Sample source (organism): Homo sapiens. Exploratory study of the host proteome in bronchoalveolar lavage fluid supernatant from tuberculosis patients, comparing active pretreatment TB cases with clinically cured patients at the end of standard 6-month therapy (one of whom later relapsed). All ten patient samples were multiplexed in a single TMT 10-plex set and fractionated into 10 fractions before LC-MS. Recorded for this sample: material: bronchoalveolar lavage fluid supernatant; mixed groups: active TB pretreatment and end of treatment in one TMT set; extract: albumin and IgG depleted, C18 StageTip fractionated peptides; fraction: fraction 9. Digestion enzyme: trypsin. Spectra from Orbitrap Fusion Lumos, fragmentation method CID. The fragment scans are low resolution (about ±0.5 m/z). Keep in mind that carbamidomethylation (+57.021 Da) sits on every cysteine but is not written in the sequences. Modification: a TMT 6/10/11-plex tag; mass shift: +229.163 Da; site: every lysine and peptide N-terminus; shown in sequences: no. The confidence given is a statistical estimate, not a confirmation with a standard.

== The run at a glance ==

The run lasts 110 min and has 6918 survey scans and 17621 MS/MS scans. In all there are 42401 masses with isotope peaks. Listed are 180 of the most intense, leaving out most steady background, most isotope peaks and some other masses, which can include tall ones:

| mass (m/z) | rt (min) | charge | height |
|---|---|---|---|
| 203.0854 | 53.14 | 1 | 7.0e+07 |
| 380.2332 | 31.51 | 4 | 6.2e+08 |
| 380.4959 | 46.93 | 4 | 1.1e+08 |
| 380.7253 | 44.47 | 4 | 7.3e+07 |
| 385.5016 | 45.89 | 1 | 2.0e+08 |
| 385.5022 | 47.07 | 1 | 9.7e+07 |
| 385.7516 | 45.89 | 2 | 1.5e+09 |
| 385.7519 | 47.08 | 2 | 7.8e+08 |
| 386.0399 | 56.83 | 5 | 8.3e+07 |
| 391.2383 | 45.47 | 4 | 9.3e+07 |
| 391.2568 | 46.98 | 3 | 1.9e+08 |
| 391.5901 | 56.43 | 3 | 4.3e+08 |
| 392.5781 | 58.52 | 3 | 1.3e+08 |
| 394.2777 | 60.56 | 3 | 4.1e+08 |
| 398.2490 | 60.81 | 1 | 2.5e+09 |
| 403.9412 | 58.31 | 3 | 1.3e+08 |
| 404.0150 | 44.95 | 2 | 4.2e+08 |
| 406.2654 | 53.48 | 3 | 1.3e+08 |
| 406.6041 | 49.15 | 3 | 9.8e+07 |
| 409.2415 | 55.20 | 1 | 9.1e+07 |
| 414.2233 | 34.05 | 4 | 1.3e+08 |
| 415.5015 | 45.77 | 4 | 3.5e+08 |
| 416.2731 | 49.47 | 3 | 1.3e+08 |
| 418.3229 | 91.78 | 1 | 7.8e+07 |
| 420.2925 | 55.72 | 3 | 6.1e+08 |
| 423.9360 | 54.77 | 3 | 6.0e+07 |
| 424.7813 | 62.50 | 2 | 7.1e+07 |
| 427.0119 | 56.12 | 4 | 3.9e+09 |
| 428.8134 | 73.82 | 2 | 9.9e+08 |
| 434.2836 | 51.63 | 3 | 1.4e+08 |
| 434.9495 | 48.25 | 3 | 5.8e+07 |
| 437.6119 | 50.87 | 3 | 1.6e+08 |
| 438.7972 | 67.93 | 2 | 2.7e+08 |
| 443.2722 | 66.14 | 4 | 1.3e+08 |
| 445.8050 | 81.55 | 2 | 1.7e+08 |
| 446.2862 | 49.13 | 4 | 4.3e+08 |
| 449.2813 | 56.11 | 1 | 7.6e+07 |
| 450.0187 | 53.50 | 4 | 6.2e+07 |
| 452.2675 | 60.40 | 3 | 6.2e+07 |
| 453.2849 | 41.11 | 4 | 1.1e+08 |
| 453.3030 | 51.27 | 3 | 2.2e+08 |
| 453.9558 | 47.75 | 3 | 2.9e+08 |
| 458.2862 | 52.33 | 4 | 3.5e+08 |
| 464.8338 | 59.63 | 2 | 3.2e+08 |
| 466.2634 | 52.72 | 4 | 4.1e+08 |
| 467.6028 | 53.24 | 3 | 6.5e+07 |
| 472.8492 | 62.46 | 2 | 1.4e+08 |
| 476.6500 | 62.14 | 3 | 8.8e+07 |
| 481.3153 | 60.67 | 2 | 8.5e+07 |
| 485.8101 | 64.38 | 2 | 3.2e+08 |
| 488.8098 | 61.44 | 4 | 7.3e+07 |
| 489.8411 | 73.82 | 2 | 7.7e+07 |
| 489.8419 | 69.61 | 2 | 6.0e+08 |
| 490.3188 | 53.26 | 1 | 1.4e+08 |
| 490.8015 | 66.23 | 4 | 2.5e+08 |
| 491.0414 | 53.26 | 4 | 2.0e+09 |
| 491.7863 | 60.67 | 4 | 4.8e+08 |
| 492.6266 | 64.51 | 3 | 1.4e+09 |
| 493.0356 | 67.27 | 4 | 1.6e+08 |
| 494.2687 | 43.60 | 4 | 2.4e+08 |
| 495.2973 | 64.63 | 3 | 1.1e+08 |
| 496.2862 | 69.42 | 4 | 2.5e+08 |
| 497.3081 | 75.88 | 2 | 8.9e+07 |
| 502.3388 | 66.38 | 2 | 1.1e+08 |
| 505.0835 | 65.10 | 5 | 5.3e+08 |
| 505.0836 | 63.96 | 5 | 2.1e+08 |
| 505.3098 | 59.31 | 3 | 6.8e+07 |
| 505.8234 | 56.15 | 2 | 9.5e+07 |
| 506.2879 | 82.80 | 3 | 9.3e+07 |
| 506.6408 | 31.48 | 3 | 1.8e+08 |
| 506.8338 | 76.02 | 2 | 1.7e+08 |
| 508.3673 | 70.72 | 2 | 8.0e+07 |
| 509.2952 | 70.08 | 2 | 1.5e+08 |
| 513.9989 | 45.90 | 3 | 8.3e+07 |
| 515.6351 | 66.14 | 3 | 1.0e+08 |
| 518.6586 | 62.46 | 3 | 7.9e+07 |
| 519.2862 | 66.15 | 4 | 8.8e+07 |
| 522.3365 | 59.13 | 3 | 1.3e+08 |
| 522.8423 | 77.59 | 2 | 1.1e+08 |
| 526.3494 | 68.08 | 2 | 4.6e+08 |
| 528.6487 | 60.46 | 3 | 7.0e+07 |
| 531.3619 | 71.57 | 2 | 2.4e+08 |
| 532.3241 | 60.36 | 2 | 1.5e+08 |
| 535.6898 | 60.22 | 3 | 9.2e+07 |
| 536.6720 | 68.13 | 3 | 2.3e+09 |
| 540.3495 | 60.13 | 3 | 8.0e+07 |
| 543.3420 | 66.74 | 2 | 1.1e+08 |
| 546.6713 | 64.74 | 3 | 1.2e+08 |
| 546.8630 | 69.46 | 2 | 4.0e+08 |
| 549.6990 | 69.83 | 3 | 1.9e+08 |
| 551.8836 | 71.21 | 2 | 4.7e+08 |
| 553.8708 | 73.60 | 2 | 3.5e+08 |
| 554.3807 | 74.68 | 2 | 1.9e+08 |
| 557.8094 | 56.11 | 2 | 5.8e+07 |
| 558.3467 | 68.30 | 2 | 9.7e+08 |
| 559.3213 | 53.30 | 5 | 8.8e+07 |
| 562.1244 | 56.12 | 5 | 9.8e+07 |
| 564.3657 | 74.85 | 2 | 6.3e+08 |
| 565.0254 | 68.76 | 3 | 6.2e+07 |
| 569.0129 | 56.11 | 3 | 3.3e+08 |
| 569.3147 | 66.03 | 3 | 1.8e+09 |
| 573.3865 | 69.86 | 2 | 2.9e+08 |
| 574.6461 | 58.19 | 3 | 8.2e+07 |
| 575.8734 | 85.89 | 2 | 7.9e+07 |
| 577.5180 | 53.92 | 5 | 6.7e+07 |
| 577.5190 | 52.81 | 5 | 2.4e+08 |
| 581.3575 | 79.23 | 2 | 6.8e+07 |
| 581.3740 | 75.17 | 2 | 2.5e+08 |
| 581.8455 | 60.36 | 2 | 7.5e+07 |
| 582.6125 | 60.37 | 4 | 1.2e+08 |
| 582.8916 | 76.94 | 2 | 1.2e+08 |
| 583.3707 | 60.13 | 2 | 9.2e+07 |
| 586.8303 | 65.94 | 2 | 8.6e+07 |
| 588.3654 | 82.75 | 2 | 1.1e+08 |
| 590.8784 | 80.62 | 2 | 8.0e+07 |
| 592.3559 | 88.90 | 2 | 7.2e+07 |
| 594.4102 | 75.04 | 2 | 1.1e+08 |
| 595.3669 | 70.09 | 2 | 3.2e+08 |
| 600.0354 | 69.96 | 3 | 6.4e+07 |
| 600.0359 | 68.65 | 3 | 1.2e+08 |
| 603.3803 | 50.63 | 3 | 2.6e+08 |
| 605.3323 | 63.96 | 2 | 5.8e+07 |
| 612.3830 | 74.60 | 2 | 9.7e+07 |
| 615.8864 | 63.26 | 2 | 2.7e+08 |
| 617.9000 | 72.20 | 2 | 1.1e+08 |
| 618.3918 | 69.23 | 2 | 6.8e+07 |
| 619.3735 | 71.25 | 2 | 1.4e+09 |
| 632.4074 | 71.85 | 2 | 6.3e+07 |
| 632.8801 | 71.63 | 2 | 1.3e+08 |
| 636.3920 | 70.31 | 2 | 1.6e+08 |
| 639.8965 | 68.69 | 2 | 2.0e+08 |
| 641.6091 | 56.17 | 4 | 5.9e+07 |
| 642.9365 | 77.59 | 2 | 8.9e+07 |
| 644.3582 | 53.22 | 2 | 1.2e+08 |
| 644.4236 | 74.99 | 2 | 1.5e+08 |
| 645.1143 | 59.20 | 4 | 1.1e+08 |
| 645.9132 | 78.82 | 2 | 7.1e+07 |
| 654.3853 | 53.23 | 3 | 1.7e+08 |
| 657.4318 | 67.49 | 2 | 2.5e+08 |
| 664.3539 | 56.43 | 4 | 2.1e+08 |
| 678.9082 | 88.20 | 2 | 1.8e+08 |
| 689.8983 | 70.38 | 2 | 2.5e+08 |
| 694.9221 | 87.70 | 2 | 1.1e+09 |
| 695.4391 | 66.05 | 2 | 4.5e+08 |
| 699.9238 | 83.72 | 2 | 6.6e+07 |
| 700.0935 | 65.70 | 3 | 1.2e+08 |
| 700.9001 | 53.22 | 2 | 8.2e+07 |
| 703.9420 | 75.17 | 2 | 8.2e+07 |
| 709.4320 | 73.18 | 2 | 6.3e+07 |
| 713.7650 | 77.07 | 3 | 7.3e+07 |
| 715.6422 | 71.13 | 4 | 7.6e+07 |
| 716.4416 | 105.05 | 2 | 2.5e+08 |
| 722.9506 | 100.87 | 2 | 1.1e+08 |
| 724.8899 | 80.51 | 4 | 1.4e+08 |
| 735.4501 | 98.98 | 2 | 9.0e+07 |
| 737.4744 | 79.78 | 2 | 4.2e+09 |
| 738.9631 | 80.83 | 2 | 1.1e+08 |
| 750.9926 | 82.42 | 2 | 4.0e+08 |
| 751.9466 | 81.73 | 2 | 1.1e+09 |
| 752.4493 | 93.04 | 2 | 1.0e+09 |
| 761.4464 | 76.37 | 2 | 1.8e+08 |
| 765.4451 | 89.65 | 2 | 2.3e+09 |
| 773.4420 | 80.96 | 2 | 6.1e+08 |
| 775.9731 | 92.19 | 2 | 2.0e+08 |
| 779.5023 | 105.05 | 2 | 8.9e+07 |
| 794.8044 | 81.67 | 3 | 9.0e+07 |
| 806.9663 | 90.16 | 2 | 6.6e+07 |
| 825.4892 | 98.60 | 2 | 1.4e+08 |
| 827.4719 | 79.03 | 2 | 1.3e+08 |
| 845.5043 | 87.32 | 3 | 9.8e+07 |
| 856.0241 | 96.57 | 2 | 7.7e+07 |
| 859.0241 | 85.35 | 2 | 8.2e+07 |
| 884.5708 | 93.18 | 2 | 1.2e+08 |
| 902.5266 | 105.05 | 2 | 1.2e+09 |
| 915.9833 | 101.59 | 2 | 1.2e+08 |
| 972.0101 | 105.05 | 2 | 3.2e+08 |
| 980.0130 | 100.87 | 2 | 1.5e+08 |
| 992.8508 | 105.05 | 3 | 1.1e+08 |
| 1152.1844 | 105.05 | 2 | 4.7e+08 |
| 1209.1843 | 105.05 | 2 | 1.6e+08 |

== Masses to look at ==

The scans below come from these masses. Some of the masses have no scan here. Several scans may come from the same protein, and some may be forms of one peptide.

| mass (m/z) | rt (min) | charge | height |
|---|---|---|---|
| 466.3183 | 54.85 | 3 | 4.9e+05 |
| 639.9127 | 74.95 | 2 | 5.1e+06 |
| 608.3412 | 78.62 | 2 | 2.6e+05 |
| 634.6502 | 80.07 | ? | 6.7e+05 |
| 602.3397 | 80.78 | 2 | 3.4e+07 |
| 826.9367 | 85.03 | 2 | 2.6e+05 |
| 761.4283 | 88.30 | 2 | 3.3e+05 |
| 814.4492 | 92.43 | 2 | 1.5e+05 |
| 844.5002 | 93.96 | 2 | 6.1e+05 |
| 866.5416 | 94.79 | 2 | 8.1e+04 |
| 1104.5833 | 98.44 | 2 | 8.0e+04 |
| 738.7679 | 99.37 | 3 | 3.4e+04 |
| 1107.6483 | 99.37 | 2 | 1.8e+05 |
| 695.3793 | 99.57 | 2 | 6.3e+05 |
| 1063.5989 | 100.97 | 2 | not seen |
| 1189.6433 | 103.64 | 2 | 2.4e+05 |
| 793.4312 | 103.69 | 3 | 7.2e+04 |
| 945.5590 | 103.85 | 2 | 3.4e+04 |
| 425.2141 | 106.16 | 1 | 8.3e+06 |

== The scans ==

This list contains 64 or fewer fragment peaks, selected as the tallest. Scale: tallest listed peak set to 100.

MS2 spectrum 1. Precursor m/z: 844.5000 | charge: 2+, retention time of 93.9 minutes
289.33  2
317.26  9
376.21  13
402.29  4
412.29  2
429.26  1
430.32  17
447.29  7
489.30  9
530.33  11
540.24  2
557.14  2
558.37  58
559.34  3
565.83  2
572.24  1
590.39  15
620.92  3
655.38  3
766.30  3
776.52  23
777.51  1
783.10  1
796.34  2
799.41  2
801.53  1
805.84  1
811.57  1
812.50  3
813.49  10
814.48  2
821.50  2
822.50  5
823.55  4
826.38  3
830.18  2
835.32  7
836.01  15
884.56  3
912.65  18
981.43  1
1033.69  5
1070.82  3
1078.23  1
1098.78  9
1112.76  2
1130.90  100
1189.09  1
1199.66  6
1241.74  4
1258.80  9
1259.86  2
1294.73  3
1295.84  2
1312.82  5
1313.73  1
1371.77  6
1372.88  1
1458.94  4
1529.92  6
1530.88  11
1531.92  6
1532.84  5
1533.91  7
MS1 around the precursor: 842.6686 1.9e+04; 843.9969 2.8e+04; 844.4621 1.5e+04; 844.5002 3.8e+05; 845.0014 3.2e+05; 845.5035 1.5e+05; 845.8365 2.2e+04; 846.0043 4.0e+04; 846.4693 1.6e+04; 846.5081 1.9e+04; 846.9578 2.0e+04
Labelled peaks:
- 1130.90: y7
- 558.37: b3
- 776.52: y4
- 912.65: b6
- 430.32: b2
- 590.39: y3
- 376.21: y1
- 530.33: a3
- 813.49: a5
- 489.30: y2
- 1258.80: y8
- 1098.78: b7
- 317.26: b1
- 1199.66: b8
- 1371.77: y9
- 1312.82: b9
- 1033.69: y6
- 402.29: a2
- 1241.74: y8-NH3
- 620.92: y8-H2O^2
- 1294.73: b9-H2O
- 559.34: b3 M+1
- 884.56: a6
- 655.38: b4
- 1259.86: y8 M+1
- 565.83: y7^2
- 540.24: b3-H2O
- 412.29: b2-H2O
- 1112.76: y7-H2O
- 1313.73: b9 M+1
- 1372.88: y9 M+1
- 777.51: y4 M+1
Candidate: SLQPWAWTLK
Reliability: 0.99
Source protein: Voltage-gated chloride channel TMC4 (TMC4, Q7Z404)

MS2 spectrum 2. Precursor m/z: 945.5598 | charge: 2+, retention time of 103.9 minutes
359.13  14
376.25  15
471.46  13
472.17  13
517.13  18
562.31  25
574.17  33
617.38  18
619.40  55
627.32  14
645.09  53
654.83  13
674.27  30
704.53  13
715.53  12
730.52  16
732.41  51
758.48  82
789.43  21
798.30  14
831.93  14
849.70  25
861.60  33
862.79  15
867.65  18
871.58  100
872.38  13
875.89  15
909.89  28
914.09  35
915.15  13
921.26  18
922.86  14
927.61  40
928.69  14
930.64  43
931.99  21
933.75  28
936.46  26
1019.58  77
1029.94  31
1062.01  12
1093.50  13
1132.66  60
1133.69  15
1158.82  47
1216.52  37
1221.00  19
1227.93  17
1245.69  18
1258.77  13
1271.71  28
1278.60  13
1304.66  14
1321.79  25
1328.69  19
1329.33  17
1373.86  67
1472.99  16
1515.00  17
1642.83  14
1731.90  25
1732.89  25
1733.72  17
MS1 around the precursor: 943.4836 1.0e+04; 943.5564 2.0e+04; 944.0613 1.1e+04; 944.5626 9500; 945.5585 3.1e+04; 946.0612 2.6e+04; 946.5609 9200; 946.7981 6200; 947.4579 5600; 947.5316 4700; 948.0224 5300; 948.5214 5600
Labelled peaks:
- 871.58: b7
- 758.48: b6
- 1019.58: y7
- 1373.86: y11
- 1132.66: y8
- 619.40: y3
- 645.09: b5
- 732.41: y4
- 1158.82: b10
- 574.17: b4
- 861.60: y5
- 1271.71: b11
- 936.46: prec-H2O^2
- 562.31: y2
- 1328.69: b12
- 1245.69: y9
- 517.13: b3
- 617.38: a5
- 1515.00: b13
- 1472.99: y12
- 730.52: a6
- 376.25: y1
- 1133.69: y8 M+1
- 862.79: y5 M+1
- 627.32: b5-H2O
- 715.53: y4-NH3
Candidate: STVGALLASELGWK
Reliability: 0.99
Source protein: Probable gluconokinase (IDNK, Q5T6J7)

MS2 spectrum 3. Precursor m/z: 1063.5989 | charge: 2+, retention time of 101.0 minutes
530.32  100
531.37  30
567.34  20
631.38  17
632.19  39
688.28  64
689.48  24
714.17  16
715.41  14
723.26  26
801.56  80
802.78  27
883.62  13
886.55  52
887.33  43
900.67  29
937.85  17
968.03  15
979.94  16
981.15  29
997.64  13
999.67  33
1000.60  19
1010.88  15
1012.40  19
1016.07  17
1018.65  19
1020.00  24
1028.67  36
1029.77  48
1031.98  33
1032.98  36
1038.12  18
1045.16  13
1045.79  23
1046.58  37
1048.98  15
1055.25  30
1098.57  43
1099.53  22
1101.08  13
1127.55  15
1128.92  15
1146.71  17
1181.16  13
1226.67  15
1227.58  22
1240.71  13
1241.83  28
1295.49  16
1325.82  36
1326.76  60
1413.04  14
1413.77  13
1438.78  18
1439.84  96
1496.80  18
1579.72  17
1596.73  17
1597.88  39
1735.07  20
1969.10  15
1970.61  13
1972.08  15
Labelled peaks:
- 530.32: y3
- 801.56: y6
- 688.28: y5
- 886.55: b6
- 1098.57: b8
- 1325.82: b10
- 1028.67: y8
- 999.67: b7
- 531.37: y3 M+1
- 900.67: y7
- 689.48: y5 M+1
- 1099.53: b8 M+1
- 567.34: b3
- 1000.60: b7 M+1
- 1438.78: b11
- 1596.73: b13
- 631.38: y4
- 714.17: b4
- 1226.67: b9
- 1127.55: y9
- 1413.04: y12
- 883.62: y7-NH3
- 1240.71: y10
Candidate: YSSFGDLVQVLGTPGK
Reliability: 0.99
Source protein: NHL repeat-containing protein 3 (NHLRC3, Q5JS37)

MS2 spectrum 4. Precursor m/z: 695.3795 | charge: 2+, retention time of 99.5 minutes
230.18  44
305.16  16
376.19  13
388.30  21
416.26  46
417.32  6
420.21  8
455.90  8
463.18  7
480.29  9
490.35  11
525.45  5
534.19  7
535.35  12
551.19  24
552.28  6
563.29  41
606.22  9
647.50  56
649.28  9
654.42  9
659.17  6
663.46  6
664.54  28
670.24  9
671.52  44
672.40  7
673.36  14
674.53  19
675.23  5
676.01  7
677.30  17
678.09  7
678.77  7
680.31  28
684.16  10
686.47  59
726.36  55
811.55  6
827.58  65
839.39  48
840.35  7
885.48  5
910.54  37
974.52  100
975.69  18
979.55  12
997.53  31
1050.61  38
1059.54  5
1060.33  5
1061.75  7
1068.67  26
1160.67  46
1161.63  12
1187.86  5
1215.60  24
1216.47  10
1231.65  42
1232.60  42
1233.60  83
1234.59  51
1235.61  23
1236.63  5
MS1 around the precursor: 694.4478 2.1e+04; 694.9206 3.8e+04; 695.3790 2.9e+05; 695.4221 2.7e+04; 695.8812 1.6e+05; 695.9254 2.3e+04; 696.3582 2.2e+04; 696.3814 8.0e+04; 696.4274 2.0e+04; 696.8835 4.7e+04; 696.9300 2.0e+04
Labelled peaks:
- 974.52: y8
- 827.58: y7
- 686.47: prec-H2O^2
- 726.36: b3
- 839.39: b4
- 416.26: b1
- 563.29: b2
- 910.54: b5
- 997.53: b6
- 664.54: y6
- 1068.67: b7
- 551.19: y5
- 1215.60: b8
- 388.30: a1
- 975.69: y8 M+1
- 305.16: y2-NH3
- 376.19: y3-NH3
- 535.35: a2
- 979.55: b6-H2O
- 1216.47: b8 M+1
- 480.29: y4
- 840.35: b4 M+1
- 463.18: y4-NH3
- 534.19: y5-NH3
- 811.55: a4
- 417.32: b1 M+1
- 552.28: y5 M+1
Candidate: WFYIASAFR
Reliability: 0.99
Source protein: Alpha-1-acid glycoprotein 1 (ORM1, P02763) (or a close relative)

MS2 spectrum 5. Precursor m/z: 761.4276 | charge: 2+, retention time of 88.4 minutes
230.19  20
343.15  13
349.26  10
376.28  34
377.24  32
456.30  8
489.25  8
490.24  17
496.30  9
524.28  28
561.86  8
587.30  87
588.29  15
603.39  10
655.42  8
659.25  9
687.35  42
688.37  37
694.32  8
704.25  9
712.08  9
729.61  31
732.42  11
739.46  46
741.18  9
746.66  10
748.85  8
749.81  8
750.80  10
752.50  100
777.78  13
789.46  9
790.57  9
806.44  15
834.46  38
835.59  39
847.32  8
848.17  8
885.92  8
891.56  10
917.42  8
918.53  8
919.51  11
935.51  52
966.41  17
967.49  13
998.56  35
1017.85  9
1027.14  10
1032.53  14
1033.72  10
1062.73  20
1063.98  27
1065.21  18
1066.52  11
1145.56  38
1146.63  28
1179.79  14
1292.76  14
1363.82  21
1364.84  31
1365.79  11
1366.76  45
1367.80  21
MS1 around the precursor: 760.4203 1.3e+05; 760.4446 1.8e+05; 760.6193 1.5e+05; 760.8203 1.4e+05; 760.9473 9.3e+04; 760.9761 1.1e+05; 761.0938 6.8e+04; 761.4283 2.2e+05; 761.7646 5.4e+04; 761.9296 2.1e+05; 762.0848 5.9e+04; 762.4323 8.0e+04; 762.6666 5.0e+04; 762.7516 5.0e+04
Labelled peaks:
- 752.50: prec-H2O^2
- 587.30: y3
- 935.51: b5
- 687.35: b3
- 835.59: y5
- 834.46: b4
- 1145.56: y7
- 688.37: y4
- 998.56: y6
- 376.28: y1
- 1146.63: b7
- 524.28: b2
- 490.24: y2
- 806.44: a4
- 588.29: y3 M+1
- 1032.53: b6
- 349.26: a1
- 1033.72: b6 M+1
- 496.30: a2
- 659.25: a3
- 917.42: b5-H2O
Candidate: FFYFTPNK
Reliability: 0.99
Source protein: Alpha-1-acid glycoprotein 1 (ORM1, P02763) (or a close relative)

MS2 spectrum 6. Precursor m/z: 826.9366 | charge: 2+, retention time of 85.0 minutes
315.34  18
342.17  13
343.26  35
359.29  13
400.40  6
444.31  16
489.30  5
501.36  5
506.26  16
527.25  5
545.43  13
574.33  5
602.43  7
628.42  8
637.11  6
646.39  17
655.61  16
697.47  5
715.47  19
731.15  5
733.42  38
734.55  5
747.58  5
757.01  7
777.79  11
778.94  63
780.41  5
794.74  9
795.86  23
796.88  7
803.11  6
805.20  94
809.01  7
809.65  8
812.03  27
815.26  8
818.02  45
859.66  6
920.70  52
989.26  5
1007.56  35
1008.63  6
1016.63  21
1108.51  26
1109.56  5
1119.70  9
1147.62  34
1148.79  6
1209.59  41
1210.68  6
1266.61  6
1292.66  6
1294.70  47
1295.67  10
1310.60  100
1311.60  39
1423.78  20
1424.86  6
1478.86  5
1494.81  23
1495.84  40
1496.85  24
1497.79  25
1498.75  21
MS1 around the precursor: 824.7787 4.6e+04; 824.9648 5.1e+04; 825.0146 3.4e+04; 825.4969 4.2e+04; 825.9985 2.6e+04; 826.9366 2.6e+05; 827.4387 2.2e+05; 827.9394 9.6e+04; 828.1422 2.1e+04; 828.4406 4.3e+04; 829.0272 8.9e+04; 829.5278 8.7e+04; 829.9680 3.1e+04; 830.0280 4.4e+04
Labelled peaks:
- 1310.60: y11
- 920.70: y7
- 1294.70: b9
- 818.02: prec-H2O^2
- 1209.59: y10
- 1311.60: y11 M+1
- 733.42: b5
- 343.26: b1
- 1007.56: y8
- 1147.62: b8
- 1108.51: y9
- 1016.63: b7
- 715.47: b5-H2O
- 315.34: a1
- 646.39: b4
- 506.26: y4
- 444.31: b2
- 359.29: y3
- 342.17: y3-NH3
- 545.43: b3
- 1295.67: b9 M+1
- 628.42: b4-H2O
- 1148.79: b8 M+1
- 1266.61: a9
- 1008.63: y8 M+1
- 1210.68: y10 M+1
- 1292.66: y11-H2O
- 527.25: b3-H2O
- 1478.86: b11
- 1109.56: y9 M+1
- 734.55: b5 M+1
- 489.30: y4-NH3
Candidate: ITTTSPWMFPSR
Reliability: 0.99
Source protein: Phosphatidylcholine-sterol acyltransferase (LCAT, P04180)

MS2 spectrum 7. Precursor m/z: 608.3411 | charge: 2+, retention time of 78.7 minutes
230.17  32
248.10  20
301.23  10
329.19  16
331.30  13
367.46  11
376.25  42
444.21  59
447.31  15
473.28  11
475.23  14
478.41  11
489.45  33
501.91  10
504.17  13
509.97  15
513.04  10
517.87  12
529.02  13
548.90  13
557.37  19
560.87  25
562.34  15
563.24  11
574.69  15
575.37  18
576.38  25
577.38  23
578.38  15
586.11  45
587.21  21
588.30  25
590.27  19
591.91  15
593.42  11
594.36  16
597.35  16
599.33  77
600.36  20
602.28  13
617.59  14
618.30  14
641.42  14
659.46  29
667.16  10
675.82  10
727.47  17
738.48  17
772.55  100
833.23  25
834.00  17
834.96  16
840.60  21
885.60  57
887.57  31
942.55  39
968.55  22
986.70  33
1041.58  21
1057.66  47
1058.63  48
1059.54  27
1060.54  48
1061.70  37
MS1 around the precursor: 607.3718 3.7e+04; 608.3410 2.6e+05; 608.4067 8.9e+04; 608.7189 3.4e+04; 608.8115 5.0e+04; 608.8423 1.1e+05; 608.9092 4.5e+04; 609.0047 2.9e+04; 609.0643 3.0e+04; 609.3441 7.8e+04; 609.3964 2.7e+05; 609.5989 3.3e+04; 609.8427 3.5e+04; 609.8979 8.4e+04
Labelled peaks:
- 772.55: b4
- 599.33: prec-H2O^2
- 444.21: y4
- 885.60: y7 or b5
- 942.55: b6
- 1041.58: b7
- 575.37: y5
- 738.48: y6
- 641.42: b3
- 331.30: y3 or b1
- 478.41: b2
Candidate: TFYMLGVR
Reliability: 0.99
Source protein: Dipeptidase 2 (DPEP2, Q9H4A9)

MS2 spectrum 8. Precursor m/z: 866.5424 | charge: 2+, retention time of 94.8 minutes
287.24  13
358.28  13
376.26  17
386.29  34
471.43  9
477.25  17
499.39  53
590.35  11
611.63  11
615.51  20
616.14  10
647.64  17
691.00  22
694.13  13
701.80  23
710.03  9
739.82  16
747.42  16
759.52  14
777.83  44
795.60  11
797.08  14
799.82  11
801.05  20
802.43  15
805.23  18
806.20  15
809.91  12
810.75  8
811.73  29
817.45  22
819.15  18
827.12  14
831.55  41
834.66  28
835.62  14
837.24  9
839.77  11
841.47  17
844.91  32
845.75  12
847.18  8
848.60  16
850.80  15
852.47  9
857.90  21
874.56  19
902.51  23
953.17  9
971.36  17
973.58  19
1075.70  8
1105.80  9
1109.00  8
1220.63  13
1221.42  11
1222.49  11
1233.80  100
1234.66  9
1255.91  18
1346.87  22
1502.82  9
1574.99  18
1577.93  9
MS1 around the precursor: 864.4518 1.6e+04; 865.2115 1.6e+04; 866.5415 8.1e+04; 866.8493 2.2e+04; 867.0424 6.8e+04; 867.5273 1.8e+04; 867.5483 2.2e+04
Labelled peaks:
- 1233.80: y9
- 499.39: b3
- 386.29: b2
- 1346.87: y10
- 817.45: y5
- 973.58: y7
- 874.56: y6
- 1255.91: b10
- 376.26: y1
- 477.25: y2
- 759.52: b5
- 358.28: a2 or y1-H2O
- 287.24: b1
- 590.35: y3
- 1234.66: y9 M+1
- 471.43: a3
Candidate: GVLPYVGNLITK
Reliability: 0.99
Source protein: E3 ubiquitin-protein ligase UBR4 (UBR4, Q5T4S7)

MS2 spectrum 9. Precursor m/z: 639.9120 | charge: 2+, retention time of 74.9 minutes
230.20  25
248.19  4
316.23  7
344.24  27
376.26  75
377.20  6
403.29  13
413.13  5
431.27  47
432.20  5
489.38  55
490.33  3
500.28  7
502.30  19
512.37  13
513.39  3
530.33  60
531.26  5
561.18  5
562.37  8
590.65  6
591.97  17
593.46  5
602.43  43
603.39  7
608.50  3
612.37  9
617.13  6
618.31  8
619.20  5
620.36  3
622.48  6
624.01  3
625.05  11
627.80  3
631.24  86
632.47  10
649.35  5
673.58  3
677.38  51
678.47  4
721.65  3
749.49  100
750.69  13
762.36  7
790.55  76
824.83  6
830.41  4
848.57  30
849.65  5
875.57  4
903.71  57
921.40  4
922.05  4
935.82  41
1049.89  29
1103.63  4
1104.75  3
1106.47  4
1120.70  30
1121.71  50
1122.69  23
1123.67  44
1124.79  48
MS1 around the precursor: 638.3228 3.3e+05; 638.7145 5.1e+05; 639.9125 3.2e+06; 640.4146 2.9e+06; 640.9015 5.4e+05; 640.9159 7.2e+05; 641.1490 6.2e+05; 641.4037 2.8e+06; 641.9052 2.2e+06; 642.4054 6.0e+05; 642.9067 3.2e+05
Labelled peaks:
- 749.49: y4
- 631.24: prec-H2O^2
- 790.55: b5
- 376.26: y1
- 530.33: b3
- 903.71: b6
- 489.38: y2
- 677.38: b4
- 431.27: b2
- 602.43: y3
- 935.82: y6
- 848.57: y5
- 344.24: b1
- 502.30: a3
- 512.37: b3-H2O
- 403.29: a2
- 750.69: y4 M+1
- 603.39: y3 M+1
- 316.23: a1
- 377.20: y1 M+1
- 849.65: y5 M+1
- 649.35: a4
- 531.26: b3 M+1
- 432.20: b2 M+1
- 678.47: b4 M+1
- 875.57: a6
- 490.33: y2 M+1
Candidate: NSVFLIK
Reliability: 0.99
Source protein: Hemopexin (HPX, P02790)

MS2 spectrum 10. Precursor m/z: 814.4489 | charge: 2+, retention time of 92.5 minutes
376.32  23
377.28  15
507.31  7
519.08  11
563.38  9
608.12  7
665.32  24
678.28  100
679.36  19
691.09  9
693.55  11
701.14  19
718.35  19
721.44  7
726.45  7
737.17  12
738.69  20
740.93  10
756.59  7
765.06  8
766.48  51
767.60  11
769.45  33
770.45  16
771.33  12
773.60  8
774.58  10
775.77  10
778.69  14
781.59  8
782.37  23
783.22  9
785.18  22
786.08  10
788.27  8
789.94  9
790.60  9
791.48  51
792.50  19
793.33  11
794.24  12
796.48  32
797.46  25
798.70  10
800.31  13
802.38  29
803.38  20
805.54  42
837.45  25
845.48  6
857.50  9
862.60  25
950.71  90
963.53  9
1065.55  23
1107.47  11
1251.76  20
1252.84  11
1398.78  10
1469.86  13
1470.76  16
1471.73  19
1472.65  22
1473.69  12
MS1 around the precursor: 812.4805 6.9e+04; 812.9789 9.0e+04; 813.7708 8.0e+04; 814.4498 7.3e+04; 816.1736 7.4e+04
Labelled peaks:
- 678.28: b3
- 950.71: y7
- 766.48: y5
- 791.48: b4
- 805.54: prec-H2O^2
- 862.60: b5
- 837.45: y6
- 665.32: y4
- 376.32: y1
- 1065.55: y8
- 1251.76: y9
- 679.36: b3 M+1
- 792.50: b4 M+1
- 767.60: y5 M+1
- 1252.84: y9 M+1
- 563.38: b2
- 963.53: b6
- 773.60: b4-H2O
- 507.31: y2
- 608.12: y3
- 845.48: b5-NH3
Candidate: FWDLATGTMK
Reliability: 0.99
Source protein: Hemopexin (HPX, P02790)

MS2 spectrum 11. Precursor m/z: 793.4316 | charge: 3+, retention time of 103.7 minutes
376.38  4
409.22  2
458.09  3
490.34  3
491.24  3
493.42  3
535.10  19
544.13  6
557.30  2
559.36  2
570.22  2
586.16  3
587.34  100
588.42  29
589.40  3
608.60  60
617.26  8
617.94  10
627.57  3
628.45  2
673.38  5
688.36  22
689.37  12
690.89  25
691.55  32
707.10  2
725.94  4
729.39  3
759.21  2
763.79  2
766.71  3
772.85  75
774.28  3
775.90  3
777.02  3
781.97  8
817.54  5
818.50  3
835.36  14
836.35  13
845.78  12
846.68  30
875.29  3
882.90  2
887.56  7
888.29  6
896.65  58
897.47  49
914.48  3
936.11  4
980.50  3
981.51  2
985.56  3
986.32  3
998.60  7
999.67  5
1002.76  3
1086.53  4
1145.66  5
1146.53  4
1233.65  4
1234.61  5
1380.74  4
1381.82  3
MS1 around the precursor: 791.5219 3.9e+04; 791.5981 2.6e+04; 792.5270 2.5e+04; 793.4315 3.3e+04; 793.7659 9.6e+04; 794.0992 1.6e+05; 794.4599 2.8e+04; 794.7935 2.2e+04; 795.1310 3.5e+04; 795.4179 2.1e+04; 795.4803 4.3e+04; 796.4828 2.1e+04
Relative to scan 5, the neutral mass is about 856.43 Da heavier. Recurring here: that scan's y1, y2, y3, y4, y5, y6 and y7. Shifted by that mass: scan 5's b2 to 1380.74 (b10 here).
Labelled peaks:
- 587.34: y3
- 772.85: b11^2
- 608.60: b9-H2O^2
- 896.65: b13^2
- 588.42: y3 M+1
- 690.89: b10^2
- 688.36: y4
- 835.36: y5
- 689.37: y4 M+1
- 845.78: b12^2
- 617.26: b9^2
- 998.60: y6
- 999.67: y6 M+1
- 673.38: b4
- 1145.66: y7
- 1233.65: b9
- 1146.53: y7 M+1
- 376.38: y1
- 1086.53: b8
- 1380.74: b10
- 985.56: b7
- 980.50: y6-H2O
- 1381.82: b10 M+1
- 490.34: y2
- 914.48: b6
Candidate: SVQEIQATFFYFTPNK
Reliability: 0.99
Source protein: Alpha-1-acid glycoprotein 1 (ORM1, P02763) (or a close relative)

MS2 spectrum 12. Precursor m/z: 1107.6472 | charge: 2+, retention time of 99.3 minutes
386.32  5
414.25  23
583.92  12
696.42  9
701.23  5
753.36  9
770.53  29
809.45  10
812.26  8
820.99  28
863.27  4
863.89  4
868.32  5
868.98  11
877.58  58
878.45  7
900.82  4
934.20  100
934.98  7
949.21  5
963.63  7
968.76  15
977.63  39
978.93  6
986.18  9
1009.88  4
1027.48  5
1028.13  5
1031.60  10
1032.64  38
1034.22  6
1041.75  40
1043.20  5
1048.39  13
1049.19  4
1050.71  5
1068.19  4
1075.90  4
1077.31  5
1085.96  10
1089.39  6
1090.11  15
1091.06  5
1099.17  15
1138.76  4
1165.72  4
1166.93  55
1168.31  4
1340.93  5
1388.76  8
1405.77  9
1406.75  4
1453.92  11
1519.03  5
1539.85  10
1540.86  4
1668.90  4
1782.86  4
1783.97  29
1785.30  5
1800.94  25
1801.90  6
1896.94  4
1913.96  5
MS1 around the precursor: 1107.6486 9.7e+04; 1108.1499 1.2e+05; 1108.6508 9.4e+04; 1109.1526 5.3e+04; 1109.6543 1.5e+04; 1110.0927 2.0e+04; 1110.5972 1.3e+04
Labelled peaks:
- 934.20: b13^2
- 877.58: b12^2
- 1166.93: b7
- 1041.75: b15^2
- 977.63: b14^2
- 1032.64: b15-H2O^2
- 770.53: b10^2
- 1783.97: y14-NH3
- 820.99: b11^2
- 1800.94: y14
- 414.25: b2
- 1048.39: y9
- 809.45: b6
- 1539.85: b10
- 696.42: b5
- 1405.77: y10
- 1388.76: y10-NH3
- 1801.90: y14 M+1
- 1913.96: y15
- 386.32: a2
- 1540.86: b10 M+1
- 1138.76: a7
- 1896.94: y15-NH3
- 1782.86: y14-H2O
- 1406.75: y10 M+1
Candidate: ALPGQLKPFETLLSQN
Reliability: 0.99
Source protein: Glutathione S-transferase P (GSTP1, P09211)

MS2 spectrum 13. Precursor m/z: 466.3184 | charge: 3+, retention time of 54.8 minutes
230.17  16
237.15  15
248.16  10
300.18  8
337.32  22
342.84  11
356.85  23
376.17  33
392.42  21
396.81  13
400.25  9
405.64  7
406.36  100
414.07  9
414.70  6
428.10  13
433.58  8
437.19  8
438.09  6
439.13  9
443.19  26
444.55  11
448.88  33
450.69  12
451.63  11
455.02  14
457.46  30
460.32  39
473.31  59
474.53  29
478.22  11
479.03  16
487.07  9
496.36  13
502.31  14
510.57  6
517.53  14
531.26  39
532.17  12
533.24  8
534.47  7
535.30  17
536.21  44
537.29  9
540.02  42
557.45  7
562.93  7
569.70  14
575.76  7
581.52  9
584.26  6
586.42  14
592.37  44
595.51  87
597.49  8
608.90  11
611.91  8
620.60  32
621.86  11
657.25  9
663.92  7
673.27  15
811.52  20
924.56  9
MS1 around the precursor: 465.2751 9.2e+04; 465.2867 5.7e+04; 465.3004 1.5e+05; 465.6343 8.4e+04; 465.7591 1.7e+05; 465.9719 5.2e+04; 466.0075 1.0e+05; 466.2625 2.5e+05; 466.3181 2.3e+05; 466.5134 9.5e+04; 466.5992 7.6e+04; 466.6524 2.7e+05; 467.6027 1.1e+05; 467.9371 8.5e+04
Labelled peaks:
- 406.36: b5^2
- 473.31: y2
- 460.32: prec-H2O^3
- 376.17: y1
- 356.85: b4^2
- 811.52: b5
- 237.15: y2^2
- 586.42: y3
- 924.56: b6
Candidate: RNLVVIPK
Reliability: 0.98
Source protein: Aldo-keto reductase family 1 member B1 (AKR1B1, P15121)

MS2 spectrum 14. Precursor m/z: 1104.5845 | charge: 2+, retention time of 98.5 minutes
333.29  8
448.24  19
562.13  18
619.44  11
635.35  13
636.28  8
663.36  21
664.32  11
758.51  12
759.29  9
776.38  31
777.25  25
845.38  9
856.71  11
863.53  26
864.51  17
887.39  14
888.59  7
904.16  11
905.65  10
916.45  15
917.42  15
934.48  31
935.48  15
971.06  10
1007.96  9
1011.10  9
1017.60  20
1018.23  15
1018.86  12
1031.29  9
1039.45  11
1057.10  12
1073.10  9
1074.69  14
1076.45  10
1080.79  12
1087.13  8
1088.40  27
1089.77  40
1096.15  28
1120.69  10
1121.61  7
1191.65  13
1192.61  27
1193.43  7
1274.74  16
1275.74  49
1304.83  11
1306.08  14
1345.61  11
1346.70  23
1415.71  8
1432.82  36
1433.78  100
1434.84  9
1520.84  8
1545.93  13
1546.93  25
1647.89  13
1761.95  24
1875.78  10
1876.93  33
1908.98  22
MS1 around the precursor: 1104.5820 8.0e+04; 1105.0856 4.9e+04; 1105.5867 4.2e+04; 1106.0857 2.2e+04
Labelled peaks:
- 1432.82: y14 or b11
- 776.38: y8 or b5
- 934.48: b7
- 1088.40: y11
- 863.53: b6
- 663.36: b4
- 1017.60: y10
- 448.24: y4 or b2
- 562.13: b3
- 864.51: b6 M+1
- 1274.74: y12
- 935.48: b7 M+1
- 916.45: b7-H2O
- 887.39: y9-NH3
- 1191.65: b9
- 1545.93: y15
- 1647.89: b14
- 635.35: a4
- 758.51: b5-H2O
- 664.32: b4 M+1
- 1304.83: b10
- 1345.61: y13
- 1120.69: b8
- 1875.78: b16
- 845.38: b6-H2O
- 333.29: y3
- 1121.61: b8 M+1
- 888.59: y9-NH3 M+1
Candidate: AFNTISAWALQSGALDASR
Reliability: 0.99
Source protein: Metalloreductase STEAP4 (STEAP4, Q687X5)

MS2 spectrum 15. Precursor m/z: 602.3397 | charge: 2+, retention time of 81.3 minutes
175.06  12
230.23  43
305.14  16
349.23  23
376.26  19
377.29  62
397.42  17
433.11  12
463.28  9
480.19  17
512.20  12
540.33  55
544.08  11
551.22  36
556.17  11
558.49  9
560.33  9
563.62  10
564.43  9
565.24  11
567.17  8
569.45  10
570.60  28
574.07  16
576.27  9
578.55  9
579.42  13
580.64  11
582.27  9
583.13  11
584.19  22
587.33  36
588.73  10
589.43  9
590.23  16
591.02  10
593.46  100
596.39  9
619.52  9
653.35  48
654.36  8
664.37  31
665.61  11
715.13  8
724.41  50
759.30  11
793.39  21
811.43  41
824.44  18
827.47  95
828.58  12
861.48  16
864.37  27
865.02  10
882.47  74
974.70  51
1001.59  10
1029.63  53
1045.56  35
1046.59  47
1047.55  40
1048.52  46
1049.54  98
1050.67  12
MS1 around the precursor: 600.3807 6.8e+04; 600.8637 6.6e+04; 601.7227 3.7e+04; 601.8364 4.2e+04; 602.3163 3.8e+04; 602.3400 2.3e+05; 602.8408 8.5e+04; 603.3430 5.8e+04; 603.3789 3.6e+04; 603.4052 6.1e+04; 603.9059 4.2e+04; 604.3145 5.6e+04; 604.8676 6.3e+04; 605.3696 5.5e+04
Compared with scan 4, the neutral mass is about 186.08 Da lighter. The peaks in common include scan 4's y4, y5, y6 and y7. Moved by the same mass: scan 4's b2 to 377.29 (b1 here), b3 to 540.33 (b2 here), b4 to 653.35 (b3 here), b5 to 724.41 (b4 here), b6 to 811.43 (b5 here).
Labelled peaks:
- 593.46: prec-H2O^2
- 827.47: y7
- 882.47: b6
- 377.29: b1
- 540.33: b2
- 1029.63: b7
- 724.41: b4
- 653.35: b3
- 811.43: b5
- 551.22: y5
- 664.37: y6
- 349.23: a1
- 793.39: b5-H2O
- 480.19: y4
- 305.14: y2-NH3
- 512.20: a2
- 828.58: y7 M+1
- 175.06: y1
- 1001.59: a7
- 654.36: b3 M+1
Candidate: FYIASAFR
Reliability: 0.99
Source protein: Alpha-1-acid glycoprotein 1 (ORM1, P02763) (or a close relative)

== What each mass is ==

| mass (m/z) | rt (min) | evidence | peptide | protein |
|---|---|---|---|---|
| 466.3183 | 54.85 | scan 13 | RNLVVIPK | AKR1B1 |
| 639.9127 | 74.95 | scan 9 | NSVFLIK | HPX |
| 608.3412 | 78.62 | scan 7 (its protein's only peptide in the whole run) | TFYMLGVR | DPEP2 (rests on one peptide) |
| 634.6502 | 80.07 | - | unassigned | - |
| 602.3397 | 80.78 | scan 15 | FYIASAFR | ORM1 (or a close relative) |
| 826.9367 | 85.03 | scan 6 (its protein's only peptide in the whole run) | ITTTSPWMFPSR | LCAT (rests on one peptide) |
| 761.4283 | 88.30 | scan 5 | FFYFTPNK | ORM1 (or a close relative) |
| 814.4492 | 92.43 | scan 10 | FWDLATGTMK | HPX |
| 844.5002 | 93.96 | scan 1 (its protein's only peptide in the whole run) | SLQPWAWTLK | TMC4 (rests on one peptide) |
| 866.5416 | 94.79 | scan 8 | GVLPYVGNLITK | UBR4 |
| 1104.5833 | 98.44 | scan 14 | AFNTISAWALQSGALDASR | STEAP4 |
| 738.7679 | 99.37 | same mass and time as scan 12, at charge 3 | ALPGQLKPFETLLSQN | GSTP1 |
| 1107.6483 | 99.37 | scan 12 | ALPGQLKPFETLLSQN | GSTP1 |
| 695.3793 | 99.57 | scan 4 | WFYIASAFR | ORM1 (or a close relative) |
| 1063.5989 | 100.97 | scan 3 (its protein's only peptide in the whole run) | YSSFGDLVQVLGTPGK | NHLRC3 (rests on one peptide) |
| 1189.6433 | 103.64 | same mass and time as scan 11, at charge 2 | SVQEIQATFFYFTPNK | ORM1 (or a close relative) |
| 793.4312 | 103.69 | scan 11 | SVQEIQATFFYFTPNK | ORM1 (or a close relative) |
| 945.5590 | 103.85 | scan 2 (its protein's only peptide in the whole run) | STVGALLASELGWK | IDNK (rests on one peptide) |
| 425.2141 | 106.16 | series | probably a PEG-type polymer or detergent, one of a series 44.026 Da apart in neutral mass | - |

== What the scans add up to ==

- Scans 4, 5, 11 and 15: 4 peptides of Alpha-1-acid glycoprotein 1 (ORM1, P02763). These scans cover residues 43-51 and 58-73 of its 201 residues. Each could also come from a close relative.
- Scans 9 and 10: 2 peptides of Hemopexin (HPX, P02790). These scans cover residues 106-112 and 169-178 of its 462 residues.